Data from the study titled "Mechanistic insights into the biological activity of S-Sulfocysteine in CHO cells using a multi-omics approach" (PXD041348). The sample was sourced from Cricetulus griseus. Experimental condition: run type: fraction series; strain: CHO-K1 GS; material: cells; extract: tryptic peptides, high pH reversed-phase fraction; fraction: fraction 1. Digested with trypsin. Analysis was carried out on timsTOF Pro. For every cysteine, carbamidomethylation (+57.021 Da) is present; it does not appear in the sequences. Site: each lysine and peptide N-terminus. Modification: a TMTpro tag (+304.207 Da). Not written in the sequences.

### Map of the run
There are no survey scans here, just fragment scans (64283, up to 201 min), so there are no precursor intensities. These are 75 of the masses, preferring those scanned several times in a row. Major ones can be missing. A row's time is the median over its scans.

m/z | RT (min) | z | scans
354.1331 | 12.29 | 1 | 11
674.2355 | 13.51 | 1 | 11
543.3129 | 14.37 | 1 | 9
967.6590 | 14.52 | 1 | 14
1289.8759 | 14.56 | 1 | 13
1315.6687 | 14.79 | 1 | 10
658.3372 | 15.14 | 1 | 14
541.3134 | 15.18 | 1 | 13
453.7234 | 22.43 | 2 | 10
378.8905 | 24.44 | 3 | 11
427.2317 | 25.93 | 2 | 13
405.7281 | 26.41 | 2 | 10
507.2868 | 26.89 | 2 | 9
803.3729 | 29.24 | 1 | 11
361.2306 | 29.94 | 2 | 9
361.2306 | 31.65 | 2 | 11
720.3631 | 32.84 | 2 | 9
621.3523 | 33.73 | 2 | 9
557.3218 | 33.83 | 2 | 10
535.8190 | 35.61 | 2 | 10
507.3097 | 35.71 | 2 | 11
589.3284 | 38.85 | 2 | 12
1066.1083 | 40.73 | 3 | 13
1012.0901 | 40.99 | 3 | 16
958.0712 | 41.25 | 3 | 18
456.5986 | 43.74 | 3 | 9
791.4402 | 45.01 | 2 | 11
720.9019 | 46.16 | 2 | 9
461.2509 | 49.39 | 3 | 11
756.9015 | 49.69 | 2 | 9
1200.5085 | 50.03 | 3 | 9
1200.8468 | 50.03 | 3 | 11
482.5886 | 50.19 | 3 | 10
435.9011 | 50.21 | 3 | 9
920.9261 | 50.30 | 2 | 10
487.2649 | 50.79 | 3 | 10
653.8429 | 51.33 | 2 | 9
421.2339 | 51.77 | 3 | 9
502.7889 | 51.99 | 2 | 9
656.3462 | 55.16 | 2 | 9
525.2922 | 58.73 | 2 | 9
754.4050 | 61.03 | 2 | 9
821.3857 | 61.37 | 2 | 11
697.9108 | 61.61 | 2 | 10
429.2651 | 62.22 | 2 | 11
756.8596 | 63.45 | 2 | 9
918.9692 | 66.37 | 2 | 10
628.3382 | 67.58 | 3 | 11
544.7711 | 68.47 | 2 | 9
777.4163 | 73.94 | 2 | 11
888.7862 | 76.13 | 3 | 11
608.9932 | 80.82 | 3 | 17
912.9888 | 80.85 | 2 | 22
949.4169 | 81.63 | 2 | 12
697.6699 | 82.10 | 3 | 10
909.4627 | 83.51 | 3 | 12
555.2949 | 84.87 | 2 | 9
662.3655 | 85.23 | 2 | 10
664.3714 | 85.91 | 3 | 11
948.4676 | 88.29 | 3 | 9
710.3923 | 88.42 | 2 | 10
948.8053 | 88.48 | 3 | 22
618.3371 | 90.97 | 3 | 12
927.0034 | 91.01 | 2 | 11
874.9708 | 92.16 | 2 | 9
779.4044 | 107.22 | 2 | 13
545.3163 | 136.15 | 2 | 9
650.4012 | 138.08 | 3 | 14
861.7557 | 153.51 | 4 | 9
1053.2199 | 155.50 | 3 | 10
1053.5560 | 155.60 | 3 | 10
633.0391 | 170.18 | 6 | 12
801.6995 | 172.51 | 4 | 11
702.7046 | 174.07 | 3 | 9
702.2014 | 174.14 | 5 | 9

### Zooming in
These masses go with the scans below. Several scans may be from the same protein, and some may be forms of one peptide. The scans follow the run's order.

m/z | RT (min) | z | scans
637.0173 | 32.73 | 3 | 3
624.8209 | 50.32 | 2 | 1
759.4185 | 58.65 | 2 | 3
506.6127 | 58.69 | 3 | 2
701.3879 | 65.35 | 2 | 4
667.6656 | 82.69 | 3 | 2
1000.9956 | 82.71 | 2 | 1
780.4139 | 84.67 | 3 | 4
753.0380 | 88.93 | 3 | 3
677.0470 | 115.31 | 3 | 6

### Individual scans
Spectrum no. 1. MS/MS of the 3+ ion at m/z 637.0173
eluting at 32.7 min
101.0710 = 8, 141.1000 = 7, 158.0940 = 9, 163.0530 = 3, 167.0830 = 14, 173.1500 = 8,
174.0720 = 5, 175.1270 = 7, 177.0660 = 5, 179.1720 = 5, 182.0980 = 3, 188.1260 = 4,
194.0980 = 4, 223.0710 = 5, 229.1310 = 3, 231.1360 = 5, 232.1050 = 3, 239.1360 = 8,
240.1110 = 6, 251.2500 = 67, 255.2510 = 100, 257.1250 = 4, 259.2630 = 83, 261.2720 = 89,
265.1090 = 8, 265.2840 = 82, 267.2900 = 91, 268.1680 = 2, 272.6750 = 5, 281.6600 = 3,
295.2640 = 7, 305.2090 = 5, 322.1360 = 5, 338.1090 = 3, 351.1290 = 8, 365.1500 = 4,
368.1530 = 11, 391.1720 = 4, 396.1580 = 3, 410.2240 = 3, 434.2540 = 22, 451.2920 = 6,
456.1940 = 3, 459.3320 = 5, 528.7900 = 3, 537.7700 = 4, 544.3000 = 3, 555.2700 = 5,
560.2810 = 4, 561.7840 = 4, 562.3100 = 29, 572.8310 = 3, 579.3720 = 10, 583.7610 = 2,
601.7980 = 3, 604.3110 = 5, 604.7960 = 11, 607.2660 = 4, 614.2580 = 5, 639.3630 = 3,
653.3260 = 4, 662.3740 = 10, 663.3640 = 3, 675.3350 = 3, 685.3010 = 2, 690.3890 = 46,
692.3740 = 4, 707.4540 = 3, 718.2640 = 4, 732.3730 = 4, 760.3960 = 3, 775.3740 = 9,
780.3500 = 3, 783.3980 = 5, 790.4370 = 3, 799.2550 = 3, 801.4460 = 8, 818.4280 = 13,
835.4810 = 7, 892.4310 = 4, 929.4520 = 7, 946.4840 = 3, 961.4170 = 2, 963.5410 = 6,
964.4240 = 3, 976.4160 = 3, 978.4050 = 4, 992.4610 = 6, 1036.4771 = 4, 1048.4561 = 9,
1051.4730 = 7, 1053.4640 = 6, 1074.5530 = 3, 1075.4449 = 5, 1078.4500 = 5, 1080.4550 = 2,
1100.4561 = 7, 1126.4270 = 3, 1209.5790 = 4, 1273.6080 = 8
Assigned peaks:
- 579.3720: y2
- 835.4810: y4
- 963.5410: y5
- 434.2540: b1
- 562.3100: b2
- 818.4280: b4
- 946.4840: b5
- 1074.5530: b6
- 544.3000: b2-18
- 929.4520: b5-17
- 662.3740: a3
- 101.0710: imm. Q
- 305.2090: cleaved tag
Putative peptide: EQQQQQQQQK
P(correct): 0.90

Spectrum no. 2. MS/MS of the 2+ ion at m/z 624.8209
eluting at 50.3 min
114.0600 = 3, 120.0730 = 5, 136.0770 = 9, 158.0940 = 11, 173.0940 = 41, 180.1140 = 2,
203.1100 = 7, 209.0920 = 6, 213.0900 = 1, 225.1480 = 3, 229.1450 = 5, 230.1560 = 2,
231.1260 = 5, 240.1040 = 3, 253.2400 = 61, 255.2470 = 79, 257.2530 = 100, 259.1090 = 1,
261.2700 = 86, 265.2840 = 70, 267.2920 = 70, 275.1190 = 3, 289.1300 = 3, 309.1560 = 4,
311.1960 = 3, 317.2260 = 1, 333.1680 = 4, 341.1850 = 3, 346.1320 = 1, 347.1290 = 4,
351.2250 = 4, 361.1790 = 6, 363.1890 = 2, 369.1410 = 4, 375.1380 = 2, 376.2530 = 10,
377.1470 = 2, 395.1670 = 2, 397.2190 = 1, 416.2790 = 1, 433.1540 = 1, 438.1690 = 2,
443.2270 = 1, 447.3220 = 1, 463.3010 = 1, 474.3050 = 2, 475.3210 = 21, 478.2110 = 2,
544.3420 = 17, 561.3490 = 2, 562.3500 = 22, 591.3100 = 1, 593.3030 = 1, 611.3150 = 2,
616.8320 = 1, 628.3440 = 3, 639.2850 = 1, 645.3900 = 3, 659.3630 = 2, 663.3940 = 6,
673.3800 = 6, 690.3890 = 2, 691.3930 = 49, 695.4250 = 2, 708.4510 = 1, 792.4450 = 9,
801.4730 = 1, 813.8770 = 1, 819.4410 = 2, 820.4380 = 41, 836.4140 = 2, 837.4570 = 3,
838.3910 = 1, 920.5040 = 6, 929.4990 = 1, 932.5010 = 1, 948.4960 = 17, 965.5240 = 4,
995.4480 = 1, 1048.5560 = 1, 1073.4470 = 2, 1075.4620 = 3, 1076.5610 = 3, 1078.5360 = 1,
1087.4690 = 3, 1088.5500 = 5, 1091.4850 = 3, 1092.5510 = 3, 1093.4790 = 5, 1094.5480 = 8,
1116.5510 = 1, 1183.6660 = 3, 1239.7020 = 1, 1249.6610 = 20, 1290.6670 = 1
Assigned peaks:
- 173.0940: y2
- 376.2530: b1
- 475.3210: b2
- 562.3500: b3
- 691.3930: b4
- 820.4380: b5
- 948.4960: b6
- 1076.5610: b7
- 544.3420: b3-18
- 673.3800: b4-18
- 447.3220: a2
- 792.4450: a5
- 920.5040: a6
- 1048.5560: a7
Putative peptide: AVSEEQQPG
P(correct): 0.99

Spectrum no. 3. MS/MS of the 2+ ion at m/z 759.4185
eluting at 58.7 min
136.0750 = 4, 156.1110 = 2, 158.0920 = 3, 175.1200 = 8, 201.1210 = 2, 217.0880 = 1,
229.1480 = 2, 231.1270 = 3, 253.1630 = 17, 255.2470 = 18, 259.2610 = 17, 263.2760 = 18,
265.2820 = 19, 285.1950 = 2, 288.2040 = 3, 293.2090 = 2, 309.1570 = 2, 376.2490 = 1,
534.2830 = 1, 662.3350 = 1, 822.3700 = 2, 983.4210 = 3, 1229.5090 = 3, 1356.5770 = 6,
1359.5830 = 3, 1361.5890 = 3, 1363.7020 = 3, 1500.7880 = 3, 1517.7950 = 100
Assigned peaks:
- 175.1200: y1
- 288.2040: y2
- 376.2490: b1
- 158.0920: y1-17
Putative peptide: AVSEEQQPGLR
P(correct): 0.90

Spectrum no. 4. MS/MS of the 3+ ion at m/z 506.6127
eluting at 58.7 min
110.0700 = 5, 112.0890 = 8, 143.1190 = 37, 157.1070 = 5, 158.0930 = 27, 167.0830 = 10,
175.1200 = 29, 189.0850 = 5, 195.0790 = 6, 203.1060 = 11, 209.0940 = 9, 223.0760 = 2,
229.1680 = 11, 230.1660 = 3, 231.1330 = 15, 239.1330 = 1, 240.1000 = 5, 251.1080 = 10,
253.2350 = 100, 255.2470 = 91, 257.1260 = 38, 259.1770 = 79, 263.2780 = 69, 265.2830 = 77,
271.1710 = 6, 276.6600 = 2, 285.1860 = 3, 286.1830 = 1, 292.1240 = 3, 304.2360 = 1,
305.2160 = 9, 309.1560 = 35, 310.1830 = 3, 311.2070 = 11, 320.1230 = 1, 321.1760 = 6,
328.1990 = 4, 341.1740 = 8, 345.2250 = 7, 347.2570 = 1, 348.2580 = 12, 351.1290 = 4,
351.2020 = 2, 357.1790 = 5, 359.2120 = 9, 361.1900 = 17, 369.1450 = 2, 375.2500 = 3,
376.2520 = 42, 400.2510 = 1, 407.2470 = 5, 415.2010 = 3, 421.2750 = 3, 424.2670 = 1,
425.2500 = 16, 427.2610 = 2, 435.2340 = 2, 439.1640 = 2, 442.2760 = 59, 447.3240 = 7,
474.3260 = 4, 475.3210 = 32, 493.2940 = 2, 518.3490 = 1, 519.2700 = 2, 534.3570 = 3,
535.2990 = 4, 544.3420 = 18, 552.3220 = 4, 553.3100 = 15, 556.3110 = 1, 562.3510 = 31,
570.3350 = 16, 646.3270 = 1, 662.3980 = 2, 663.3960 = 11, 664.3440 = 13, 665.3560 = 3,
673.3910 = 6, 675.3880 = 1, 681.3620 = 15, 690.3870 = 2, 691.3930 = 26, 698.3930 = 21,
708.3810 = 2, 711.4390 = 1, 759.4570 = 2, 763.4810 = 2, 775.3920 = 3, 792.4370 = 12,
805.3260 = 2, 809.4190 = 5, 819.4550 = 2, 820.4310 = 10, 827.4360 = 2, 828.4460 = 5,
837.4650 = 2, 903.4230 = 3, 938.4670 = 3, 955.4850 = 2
Against scan 2, this peptide measures about 269.19 Da heavier. Recurring here: scan 2's b1, b2, b3, b4 and b5. Shifted by that mass: scan 2's y2 to 442.2760 (y4 here).
Assigned peaks:
- 175.1200: y1
- 345.2250: y3
- 442.2760: y4
- 570.3350: y5
- 698.3930: y6
- 827.4360: y7
- 376.2520: b1
- 475.3210: b2
- 562.3510: b3
- 691.3930: b4
- 820.4310: b5
- 157.1070: y1-18
- 158.0930: y1-17
- 328.1990: y3-17
- 424.2670: y4-18
- 425.2500: y4-17
- 553.3100: y5-17
- 681.3620: y6-17
- 809.4190: y7-18
- 938.4670: y8-18
- 544.3420: b3-18
- 348.2580: a1
- 447.3240: a2
- 534.3570: a3
- 663.3960: a4
- 792.4370: a5
- 305.2160: cleaved tag
Putative peptide: AVSEEQQPGLR
P(correct): 0.99

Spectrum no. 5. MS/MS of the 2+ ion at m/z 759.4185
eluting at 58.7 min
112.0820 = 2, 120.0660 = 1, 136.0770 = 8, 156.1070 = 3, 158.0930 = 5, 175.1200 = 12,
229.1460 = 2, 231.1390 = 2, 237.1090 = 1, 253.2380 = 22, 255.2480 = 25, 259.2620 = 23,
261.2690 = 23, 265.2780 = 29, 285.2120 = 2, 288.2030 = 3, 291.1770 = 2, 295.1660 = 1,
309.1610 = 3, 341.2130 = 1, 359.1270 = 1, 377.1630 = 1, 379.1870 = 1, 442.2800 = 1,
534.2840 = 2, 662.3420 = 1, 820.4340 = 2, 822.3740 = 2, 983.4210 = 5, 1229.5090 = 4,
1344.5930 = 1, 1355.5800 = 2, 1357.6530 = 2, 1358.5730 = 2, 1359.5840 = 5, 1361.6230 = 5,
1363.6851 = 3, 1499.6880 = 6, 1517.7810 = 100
The same neutral mass as scan 4, in a different charge state and at about the same time. The peaks in common include that scan's b5, y1 and y4.
Assigned peaks:
- 175.1200: y1
- 288.2030: y2
- 442.2800: y4
- 820.4340: b5
- 158.0930: y1-17
Putative peptide: AVSEEQQPGLR
P(correct): 0.90
Probably co-isolated: NDQCYEDIR/2 at m/z 758.86, with b2 534.2840, b3 662.3420, b4 822.3740, y7 983.4210, b7 1229.5090

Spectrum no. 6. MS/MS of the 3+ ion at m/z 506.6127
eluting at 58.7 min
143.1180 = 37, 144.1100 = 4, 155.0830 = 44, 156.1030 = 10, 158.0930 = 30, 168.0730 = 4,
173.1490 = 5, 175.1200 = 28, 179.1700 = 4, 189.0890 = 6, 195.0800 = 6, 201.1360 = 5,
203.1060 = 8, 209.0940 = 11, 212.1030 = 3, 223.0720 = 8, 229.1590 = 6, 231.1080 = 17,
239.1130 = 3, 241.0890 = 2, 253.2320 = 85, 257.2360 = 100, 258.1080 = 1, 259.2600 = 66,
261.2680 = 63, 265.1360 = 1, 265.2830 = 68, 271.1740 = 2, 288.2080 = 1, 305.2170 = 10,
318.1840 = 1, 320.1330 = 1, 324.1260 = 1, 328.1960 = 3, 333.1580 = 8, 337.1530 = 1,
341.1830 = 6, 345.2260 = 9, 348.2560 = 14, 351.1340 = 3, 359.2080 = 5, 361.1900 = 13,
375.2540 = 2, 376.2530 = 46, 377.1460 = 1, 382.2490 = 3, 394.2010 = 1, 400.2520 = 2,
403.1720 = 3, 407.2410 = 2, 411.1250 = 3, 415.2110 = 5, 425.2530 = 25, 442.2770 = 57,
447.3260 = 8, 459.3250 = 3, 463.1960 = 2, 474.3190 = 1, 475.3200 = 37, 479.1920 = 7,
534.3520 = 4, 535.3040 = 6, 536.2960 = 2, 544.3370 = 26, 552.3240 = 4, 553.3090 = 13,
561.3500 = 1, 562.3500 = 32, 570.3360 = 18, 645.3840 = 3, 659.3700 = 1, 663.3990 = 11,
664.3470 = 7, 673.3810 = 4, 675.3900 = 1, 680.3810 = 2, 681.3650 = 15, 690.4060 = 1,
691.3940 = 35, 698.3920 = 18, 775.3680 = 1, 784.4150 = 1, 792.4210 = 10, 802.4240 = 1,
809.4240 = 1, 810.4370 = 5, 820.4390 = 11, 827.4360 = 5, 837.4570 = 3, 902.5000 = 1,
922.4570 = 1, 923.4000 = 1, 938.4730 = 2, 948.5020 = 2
Same precursor as scan 4 and at about the same time. Shared peaks include that scan's b4, b5, y1, y3, y4, y5, y6 and y7.
Assigned peaks:
- 175.1200: y1
- 288.2080: y2
- 345.2260: y3
- 442.2770: y4
- 570.3360: y5
- 698.3920: y6
- 827.4360: y7
- 376.2530: b1
- 475.3200: b2
- 562.3500: b3
- 691.3940: b4
- 820.4390: b5
- 948.5020: b6
- 158.0930: y1-17
- 271.1740: y2-17
- 328.1960: y3-17
- 425.2530: y4-17
- 553.3090: y5-17
- 681.3650: y6-17
- 341.1830: y6-17^2
- 809.4240: y7-18
- 938.4730: y8-18
- 544.3370: b3-18
- 673.3810: b4-18
- 802.4240: b5-18
- 348.2560: a1
- 447.3260: a2
- 534.3520: a3
- 663.3990: a4
- 305.2170: cleaved tag
Putative peptide: AVSEEQQPGLR
P(correct): 0.99

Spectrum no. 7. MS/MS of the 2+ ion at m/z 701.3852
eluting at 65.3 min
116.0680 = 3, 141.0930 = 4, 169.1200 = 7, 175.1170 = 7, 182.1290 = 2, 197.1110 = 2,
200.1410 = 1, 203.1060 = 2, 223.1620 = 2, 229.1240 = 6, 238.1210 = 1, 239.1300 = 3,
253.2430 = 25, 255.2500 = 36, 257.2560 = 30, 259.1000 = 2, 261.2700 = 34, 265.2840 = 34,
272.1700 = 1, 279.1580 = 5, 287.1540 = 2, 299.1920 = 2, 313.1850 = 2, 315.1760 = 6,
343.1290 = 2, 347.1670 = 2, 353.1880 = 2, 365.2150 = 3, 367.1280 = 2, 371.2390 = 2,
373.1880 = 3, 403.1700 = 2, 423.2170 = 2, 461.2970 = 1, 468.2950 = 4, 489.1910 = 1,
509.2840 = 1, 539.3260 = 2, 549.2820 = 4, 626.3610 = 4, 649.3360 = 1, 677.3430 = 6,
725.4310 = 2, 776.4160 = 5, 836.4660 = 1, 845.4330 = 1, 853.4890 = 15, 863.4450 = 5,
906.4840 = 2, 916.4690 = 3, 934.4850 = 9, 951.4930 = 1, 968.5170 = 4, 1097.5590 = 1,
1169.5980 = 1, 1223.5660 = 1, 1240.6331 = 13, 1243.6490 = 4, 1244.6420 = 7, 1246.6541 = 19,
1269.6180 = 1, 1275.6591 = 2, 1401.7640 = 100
Assigned peaks:
- 175.1170: y1
- 272.1700: y2
- 371.2390: y3
- 468.2950: y4
- 539.3260: y5
- 626.3610: y6
- 725.4310: y7
- 853.4890: y8
- 968.5170: y9
- 549.2820: b2
- 677.3430: b3
- 776.4160: b4
- 863.4450: b5
- 934.4850: b6
- 836.4660: y8-17
- 951.4930: y9-17
- 845.4330: b5-18
- 916.4690: b6-18
- 649.3360: a3
- 906.4840: a6
- 1401.7640: prec
Putative peptide: EDQVSAPVPR
P(correct): 0.99

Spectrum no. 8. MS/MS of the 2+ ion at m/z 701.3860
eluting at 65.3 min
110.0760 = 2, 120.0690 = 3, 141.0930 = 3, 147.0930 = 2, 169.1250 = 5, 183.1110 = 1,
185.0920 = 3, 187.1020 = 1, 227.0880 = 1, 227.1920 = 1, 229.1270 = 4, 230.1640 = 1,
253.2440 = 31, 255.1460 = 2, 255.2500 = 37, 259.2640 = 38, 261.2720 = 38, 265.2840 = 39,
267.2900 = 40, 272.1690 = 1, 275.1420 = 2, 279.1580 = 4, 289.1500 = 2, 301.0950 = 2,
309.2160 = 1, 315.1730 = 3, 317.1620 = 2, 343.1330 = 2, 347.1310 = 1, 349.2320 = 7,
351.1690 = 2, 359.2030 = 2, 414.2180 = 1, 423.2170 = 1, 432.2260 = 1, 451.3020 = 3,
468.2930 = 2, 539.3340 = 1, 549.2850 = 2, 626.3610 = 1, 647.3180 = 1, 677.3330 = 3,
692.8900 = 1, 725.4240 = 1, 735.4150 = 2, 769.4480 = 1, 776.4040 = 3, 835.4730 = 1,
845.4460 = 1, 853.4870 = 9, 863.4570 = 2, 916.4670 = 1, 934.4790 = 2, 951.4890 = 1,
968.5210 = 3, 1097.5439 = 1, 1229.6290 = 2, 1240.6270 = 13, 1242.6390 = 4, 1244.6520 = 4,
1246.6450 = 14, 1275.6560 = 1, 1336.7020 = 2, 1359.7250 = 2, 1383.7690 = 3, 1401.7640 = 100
The same precursor as scan 7 and at about the same time. Shared peaks include that scan's b6, y2, y4, y5, y6, y7, y8 and y9.
Assigned peaks:
- 272.1690: y2
- 468.2930: y4
- 539.3340: y5
- 626.3610: y6
- 725.4240: y7
- 853.4870: y8
- 968.5210: y9
- 549.2850: b2
- 677.3330: b3
- 776.4040: b4
- 863.4570: b5
- 934.4790: b6
- 255.1460: y2-17
- 835.4730: y8-18
- 951.4890: y9-17
- 845.4460: b5-18
- 916.4670: b6-18
- 1401.7640: prec
Putative peptide: EDQVSAPVPR
P(correct): 0.90

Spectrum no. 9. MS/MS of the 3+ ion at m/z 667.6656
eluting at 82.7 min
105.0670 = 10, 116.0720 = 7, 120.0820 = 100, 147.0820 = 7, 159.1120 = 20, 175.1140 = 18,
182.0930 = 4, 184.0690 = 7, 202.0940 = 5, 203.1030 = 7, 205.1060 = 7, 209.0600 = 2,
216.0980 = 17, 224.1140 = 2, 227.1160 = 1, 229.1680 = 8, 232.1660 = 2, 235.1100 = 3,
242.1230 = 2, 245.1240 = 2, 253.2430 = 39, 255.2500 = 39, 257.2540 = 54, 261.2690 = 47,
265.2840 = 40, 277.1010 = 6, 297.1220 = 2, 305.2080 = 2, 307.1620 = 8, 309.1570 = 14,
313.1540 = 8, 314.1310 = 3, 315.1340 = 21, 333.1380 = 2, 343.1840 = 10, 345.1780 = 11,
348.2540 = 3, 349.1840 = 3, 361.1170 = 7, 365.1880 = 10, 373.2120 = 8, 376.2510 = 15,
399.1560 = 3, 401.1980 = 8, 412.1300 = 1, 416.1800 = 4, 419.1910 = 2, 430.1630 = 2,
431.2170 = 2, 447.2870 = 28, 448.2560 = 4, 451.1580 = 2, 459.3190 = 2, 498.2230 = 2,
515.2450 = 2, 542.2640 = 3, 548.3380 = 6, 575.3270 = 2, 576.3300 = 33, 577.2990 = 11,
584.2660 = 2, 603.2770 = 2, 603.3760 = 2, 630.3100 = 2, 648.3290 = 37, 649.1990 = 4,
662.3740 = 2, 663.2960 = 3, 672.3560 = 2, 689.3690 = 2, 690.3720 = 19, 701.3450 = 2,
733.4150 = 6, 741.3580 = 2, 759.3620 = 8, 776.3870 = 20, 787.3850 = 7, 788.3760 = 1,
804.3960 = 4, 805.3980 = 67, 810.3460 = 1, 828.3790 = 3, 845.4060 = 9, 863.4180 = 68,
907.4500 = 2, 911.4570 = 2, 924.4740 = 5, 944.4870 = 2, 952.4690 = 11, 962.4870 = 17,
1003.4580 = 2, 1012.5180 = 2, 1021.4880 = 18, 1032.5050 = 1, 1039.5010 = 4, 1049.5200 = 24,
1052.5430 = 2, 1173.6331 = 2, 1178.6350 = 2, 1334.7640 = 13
Assigned peaks:
- 349.1840: y3
- 448.2560: y4
- 577.2990: y5
- 648.3290: y6
- 776.3870: y7
- 863.4180: y8
- 962.4870: y9
- 1049.5200: y10
- 376.2510: b1
- 447.2870: b2
- 576.3300: b3
- 690.3720: b4
- 805.3980: b5
- 952.4690: b6
- 1039.5010: b7
- 245.1240: y2-17
- 759.3620: y7-17
- 845.4060: y8-18
- 944.4870: y9-18
- 672.3560: b4-18
- 787.3850: b5-18
- 788.3760: b5-17
- 1021.4880: b7-18
- 348.2540: a1
- 548.3380: a3
- 662.3740: a4
- 924.4740: a6
- 216.0980: int SQ
- 416.1800: int SQAE
- 120.0820: imm. F
Putative peptide: AAENDFSVSQAEVSSR
P(correct): 0.99

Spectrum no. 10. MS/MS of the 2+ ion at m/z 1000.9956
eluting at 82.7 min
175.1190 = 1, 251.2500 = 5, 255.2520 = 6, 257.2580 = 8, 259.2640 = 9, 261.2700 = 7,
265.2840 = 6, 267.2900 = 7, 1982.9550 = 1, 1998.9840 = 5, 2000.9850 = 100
Assigned peaks:
- 175.1190: y1
- 2000.9850: prec
Putative peptide: AAENDFSVSQAEVSSR
P(correct): 0.60
Close rivals: none of these (0.40)

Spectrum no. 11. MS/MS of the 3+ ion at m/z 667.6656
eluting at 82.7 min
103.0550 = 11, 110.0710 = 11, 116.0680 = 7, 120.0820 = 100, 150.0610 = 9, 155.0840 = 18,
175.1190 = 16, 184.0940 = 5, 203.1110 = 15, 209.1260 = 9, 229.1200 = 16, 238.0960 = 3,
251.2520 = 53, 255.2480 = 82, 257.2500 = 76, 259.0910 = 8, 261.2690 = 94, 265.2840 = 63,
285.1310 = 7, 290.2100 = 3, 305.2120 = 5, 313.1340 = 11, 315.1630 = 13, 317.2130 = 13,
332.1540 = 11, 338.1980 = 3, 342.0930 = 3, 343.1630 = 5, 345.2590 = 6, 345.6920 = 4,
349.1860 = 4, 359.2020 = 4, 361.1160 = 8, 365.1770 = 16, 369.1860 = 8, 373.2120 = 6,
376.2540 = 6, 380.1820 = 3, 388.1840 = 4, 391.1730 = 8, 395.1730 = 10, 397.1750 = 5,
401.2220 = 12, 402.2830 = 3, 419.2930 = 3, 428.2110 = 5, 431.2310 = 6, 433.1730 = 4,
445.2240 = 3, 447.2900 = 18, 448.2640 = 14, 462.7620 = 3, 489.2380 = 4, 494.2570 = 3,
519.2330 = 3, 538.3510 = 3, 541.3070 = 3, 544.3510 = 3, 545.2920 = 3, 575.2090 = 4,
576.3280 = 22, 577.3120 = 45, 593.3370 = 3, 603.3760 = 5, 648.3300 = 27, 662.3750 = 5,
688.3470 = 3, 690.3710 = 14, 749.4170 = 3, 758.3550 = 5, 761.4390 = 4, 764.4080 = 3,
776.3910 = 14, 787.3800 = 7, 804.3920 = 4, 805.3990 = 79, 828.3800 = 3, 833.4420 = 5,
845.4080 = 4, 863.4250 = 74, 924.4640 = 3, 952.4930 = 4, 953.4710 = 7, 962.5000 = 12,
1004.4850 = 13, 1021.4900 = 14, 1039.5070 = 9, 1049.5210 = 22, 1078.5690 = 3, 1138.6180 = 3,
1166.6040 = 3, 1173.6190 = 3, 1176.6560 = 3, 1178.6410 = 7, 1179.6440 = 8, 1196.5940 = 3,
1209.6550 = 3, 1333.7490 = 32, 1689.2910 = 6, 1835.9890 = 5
The same precursor as scan 9 and at about the same time. Recurring here: that scan's b5, b7, y3, y6, y7, y8, y9 and y10.
Assigned peaks:
- 175.1190: y1
- 349.1860: y3
- 648.3300: y6
- 776.3910: y7
- 863.4250: y8
- 962.5000: y9
- 1049.5210: y10
- 1196.5940: y11
- 376.2540: b1
- 447.2900: b2
- 576.3280: b3
- 690.3710: b4
- 805.3990: b5
- 1039.5070: b7
- 332.1540: y3-17
- 431.2310: y4-17
- 380.1820: y7-17^2
- 845.4080: y8-18
- 787.3800: b5-18
- 1021.4900: b7-18
- 419.2930: a2
- 120.0820: imm. F
Putative peptide: AAENDFSVSQAEVSSR
P(correct): 0.99

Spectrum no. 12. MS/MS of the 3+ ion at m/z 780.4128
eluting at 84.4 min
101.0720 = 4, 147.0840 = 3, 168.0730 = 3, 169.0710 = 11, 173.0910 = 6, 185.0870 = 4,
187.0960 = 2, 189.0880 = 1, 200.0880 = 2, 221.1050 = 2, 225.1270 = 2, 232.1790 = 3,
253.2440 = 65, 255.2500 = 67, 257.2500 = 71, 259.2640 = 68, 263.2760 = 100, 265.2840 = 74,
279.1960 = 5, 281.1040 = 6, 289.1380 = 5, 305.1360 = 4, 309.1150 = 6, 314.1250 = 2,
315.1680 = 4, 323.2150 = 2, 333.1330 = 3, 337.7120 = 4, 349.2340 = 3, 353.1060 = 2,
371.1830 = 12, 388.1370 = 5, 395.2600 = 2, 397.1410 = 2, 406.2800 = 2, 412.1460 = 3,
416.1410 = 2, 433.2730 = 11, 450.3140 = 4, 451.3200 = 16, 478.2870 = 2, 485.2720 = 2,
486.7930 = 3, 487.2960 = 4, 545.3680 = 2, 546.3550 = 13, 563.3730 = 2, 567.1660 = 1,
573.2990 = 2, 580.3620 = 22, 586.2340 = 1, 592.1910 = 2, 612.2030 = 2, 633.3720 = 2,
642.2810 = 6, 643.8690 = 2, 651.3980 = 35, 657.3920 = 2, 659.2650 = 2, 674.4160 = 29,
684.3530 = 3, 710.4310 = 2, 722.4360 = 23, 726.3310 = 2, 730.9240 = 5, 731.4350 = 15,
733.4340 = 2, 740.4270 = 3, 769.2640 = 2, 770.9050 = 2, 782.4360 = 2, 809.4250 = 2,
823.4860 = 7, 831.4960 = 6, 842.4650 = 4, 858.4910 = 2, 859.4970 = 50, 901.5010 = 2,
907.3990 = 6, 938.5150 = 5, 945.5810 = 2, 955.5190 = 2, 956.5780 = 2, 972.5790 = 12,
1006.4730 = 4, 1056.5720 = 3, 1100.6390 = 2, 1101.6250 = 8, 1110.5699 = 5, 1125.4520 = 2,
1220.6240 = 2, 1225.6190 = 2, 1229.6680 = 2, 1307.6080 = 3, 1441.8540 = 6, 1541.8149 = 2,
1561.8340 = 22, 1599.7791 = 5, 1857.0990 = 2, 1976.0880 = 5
Assigned peaks:
- 451.3200: y1
- 580.3620: y2
- 651.3980: y3
- 722.4360: y4
- 823.4860: y5
- 938.5150: y6
- 1110.5699: y8
- 433.2730: b1
- 546.3550: b2
- 674.4160: b3
- 731.4350: b4
- 859.4970: b5
- 972.5790: b6
- 1101.6250: b7
- 1229.6680: b8
- 657.3920: b3-17
- 842.4650: b5-17
- 1599.7791: b12-18
- 831.4960: a5
- 416.1410: int QGDD
- 101.0720: imm. Q
Putative peptide: QLQGQLEQGDDTAAEK
P(correct): 0.99

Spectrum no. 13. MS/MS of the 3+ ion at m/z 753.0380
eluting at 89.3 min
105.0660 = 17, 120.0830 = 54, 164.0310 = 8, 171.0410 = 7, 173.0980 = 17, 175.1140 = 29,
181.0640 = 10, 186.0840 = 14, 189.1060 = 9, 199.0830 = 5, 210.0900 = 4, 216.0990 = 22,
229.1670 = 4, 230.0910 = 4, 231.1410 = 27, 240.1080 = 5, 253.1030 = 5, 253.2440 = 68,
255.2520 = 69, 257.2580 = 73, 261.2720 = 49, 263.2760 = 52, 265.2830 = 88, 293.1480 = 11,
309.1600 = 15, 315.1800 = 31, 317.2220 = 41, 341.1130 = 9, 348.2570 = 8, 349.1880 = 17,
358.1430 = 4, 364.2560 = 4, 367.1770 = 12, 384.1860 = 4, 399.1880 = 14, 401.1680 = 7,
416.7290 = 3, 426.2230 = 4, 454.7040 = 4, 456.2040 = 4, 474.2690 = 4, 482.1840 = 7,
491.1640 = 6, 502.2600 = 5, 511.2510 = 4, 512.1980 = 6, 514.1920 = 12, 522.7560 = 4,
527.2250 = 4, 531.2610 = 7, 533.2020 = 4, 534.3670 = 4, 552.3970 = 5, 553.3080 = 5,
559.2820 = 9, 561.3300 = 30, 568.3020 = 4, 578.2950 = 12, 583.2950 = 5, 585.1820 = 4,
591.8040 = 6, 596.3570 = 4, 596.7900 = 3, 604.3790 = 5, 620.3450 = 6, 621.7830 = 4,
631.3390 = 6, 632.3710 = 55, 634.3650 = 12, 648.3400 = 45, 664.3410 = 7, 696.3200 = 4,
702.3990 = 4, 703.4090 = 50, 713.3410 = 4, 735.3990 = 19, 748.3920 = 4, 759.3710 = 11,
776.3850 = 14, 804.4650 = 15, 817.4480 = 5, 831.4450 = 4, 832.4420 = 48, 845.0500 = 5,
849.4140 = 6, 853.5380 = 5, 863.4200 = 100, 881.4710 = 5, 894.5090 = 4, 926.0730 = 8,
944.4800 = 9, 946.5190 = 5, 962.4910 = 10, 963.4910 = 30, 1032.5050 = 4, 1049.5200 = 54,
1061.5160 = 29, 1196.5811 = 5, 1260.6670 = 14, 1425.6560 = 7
Relative to scan 9, the neutral mass is about 256.12 Da heavier. Shared peaks include scan 9's y3, y6, y7, y8, y9 and y10. Shifted by that mass: that scan's b1 to 632.3710 (b4 here), b2 to 703.4090 (b5 here), b3 to 832.4420 (b6 here), b5 to 1061.5160 (b8 here).
Assigned peaks:
- 349.1880: y3
- 648.3400: y6
- 776.3850: y7
- 863.4200: y8
- 962.4910: y9
- 1049.5200: y10
- 1196.5811: y11
- 1425.6560: y13
- 713.3410: y13^2
- 561.3300: b3
- 632.3710: b4
- 703.4090: b5
- 832.4420: b6
- 1061.5160: b8
- 559.2820: y5-18
- 759.3710: y7-17
- 944.4800: y9-18
- 1032.5050: y10-17
- 348.2570: a1
- 120.0830: imm. F
Putative peptide: AANAAENDFSVSQAEVSSR
P(correct): 0.99

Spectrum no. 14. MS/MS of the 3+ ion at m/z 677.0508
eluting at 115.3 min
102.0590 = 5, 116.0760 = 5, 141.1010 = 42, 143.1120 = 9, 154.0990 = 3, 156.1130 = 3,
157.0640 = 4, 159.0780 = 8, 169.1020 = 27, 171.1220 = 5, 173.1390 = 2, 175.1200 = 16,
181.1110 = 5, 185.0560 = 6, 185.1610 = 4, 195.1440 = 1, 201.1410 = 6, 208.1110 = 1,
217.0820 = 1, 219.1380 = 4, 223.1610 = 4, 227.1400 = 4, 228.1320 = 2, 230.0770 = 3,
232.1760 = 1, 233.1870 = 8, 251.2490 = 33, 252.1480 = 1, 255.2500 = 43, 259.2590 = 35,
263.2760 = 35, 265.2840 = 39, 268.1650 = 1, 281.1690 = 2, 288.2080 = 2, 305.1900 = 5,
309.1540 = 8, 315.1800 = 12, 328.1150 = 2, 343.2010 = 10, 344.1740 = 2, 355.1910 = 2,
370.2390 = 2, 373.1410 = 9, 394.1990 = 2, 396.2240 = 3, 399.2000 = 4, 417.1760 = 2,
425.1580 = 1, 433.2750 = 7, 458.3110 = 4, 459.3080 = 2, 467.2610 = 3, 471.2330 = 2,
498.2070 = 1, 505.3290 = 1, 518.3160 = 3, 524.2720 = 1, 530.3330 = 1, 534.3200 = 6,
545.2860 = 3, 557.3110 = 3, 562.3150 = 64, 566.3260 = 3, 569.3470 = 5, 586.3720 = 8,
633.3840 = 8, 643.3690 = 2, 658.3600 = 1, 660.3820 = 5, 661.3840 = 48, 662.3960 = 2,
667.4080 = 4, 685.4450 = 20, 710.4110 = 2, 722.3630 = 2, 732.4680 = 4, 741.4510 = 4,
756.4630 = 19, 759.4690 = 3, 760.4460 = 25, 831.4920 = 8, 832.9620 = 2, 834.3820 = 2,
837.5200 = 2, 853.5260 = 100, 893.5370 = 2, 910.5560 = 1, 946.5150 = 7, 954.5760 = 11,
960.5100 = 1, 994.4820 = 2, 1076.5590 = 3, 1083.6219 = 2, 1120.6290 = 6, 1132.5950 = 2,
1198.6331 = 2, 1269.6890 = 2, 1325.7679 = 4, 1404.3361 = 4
Assigned peaks:
- 175.1200: y1
- 288.2080: y2
- 458.3110: y4
- 586.3720: y5
- 685.4450: y6
- 756.4630: y7
- 853.5260: y8
- 954.5760: y9
- 1083.6219: y10
- 1198.6331: y11
- 1269.6890: y12
- 433.2750: b1
- 562.3150: b2
- 661.3840: b3
- 760.4460: b4
- 831.4920: b5
- 946.5150: b6
- 370.2390: y3-17
- 569.3470: y5-17
- 545.2860: b2-17
- 643.3690: b3-18
- 534.3200: a2
- 633.3840: a3
- 268.1650: int PAV
- 396.2240: int PAVQ
- 467.2610: int PAVQA
Putative peptide: QEVVADETPAVQAVLR
P(correct): 0.90

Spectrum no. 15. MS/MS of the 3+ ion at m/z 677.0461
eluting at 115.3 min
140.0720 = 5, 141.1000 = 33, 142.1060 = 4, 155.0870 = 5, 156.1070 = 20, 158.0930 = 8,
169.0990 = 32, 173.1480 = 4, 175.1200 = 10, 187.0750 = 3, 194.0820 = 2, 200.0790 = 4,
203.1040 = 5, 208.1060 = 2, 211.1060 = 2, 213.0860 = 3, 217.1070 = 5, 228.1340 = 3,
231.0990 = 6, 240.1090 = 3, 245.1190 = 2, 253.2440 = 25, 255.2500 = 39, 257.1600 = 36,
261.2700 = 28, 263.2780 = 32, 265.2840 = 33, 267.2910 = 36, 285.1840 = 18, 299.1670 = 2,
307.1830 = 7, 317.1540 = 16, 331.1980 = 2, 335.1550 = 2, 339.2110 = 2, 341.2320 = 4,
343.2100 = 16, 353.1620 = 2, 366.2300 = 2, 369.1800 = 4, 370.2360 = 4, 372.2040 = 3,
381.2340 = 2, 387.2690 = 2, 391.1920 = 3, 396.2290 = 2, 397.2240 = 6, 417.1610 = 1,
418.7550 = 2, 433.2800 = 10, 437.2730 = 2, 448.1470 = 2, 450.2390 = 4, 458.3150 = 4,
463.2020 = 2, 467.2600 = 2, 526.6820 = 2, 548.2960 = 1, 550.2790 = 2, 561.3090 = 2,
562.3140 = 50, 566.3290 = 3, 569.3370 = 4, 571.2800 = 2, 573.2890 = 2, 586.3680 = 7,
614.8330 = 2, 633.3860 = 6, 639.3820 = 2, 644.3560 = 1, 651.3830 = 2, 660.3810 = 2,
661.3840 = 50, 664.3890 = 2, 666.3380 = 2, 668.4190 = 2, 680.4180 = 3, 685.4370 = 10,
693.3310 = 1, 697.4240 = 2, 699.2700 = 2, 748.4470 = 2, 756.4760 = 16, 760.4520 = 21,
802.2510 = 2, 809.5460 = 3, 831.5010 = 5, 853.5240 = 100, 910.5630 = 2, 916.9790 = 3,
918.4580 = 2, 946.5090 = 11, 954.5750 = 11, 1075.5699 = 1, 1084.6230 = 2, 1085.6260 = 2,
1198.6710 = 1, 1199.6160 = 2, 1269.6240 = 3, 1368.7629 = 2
Same precursor as scan 14 and at about the same time. Recurring here: that scan's b6, y1, y4, y5, y6, y7, y8 and y9.
Assigned peaks:
- 175.1200: y1
- 387.2690: y3
- 458.3150: y4
- 586.3680: y5
- 685.4370: y6
- 756.4760: y7
- 853.5240: y8
- 954.5750: y9
- 1368.7629: y13
- 433.2800: b1
- 562.3140: b2
- 661.3840: b3
- 760.4520: b4
- 831.5010: b5
- 946.5090: b6
- 1075.5699: b7
- 158.0930: y1-17
- 569.3370: y5-17
- 668.4190: y6-17
- 418.7550: y8-17^2
- 644.3560: b3-17
- 633.3860: a3
- 417.1610: int ADET
- 467.2600: int PAVQA
- 566.3290: int PAVQAV
Putative peptide: QEVVADETPAVQAVLR
P(correct): 0.99

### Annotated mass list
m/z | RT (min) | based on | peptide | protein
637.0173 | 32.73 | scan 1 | EQQQQQQQQK | a variant or close relative of Abcf1
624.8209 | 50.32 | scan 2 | AVSEEQQPG | Abcf1
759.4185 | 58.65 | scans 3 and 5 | AVSEEQQPGLR | Abcf1
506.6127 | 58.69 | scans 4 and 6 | AVSEEQQPGLR | Abcf1
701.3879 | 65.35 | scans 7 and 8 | EDQVSAPVPR | Abcf1
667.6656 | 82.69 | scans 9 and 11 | AAENDFSVSQAEVSSR | Abcf1
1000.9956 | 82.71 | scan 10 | AAENDFSVSQAEVSSR (uncertain) | Abcf1, if the peptide is right
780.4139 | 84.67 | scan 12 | QLQGQLEQGDDTAAEK | Abcf1
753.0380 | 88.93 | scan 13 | AANAAENDFSVSQAEVSSR | Abcf1
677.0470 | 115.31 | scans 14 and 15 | QEVVADETPAVQAVLR | Abcf1

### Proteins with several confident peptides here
- Scans 1, 2, 3, 4, 5, 6, 7, 8, 9, 11, 12, 13, 14 and 15: 8 peptides of ATP-binding cassette sub-family F member 1 (Abcf1, A0A9J7J6T0) or of its close relatives. Scan 10 may belong here too.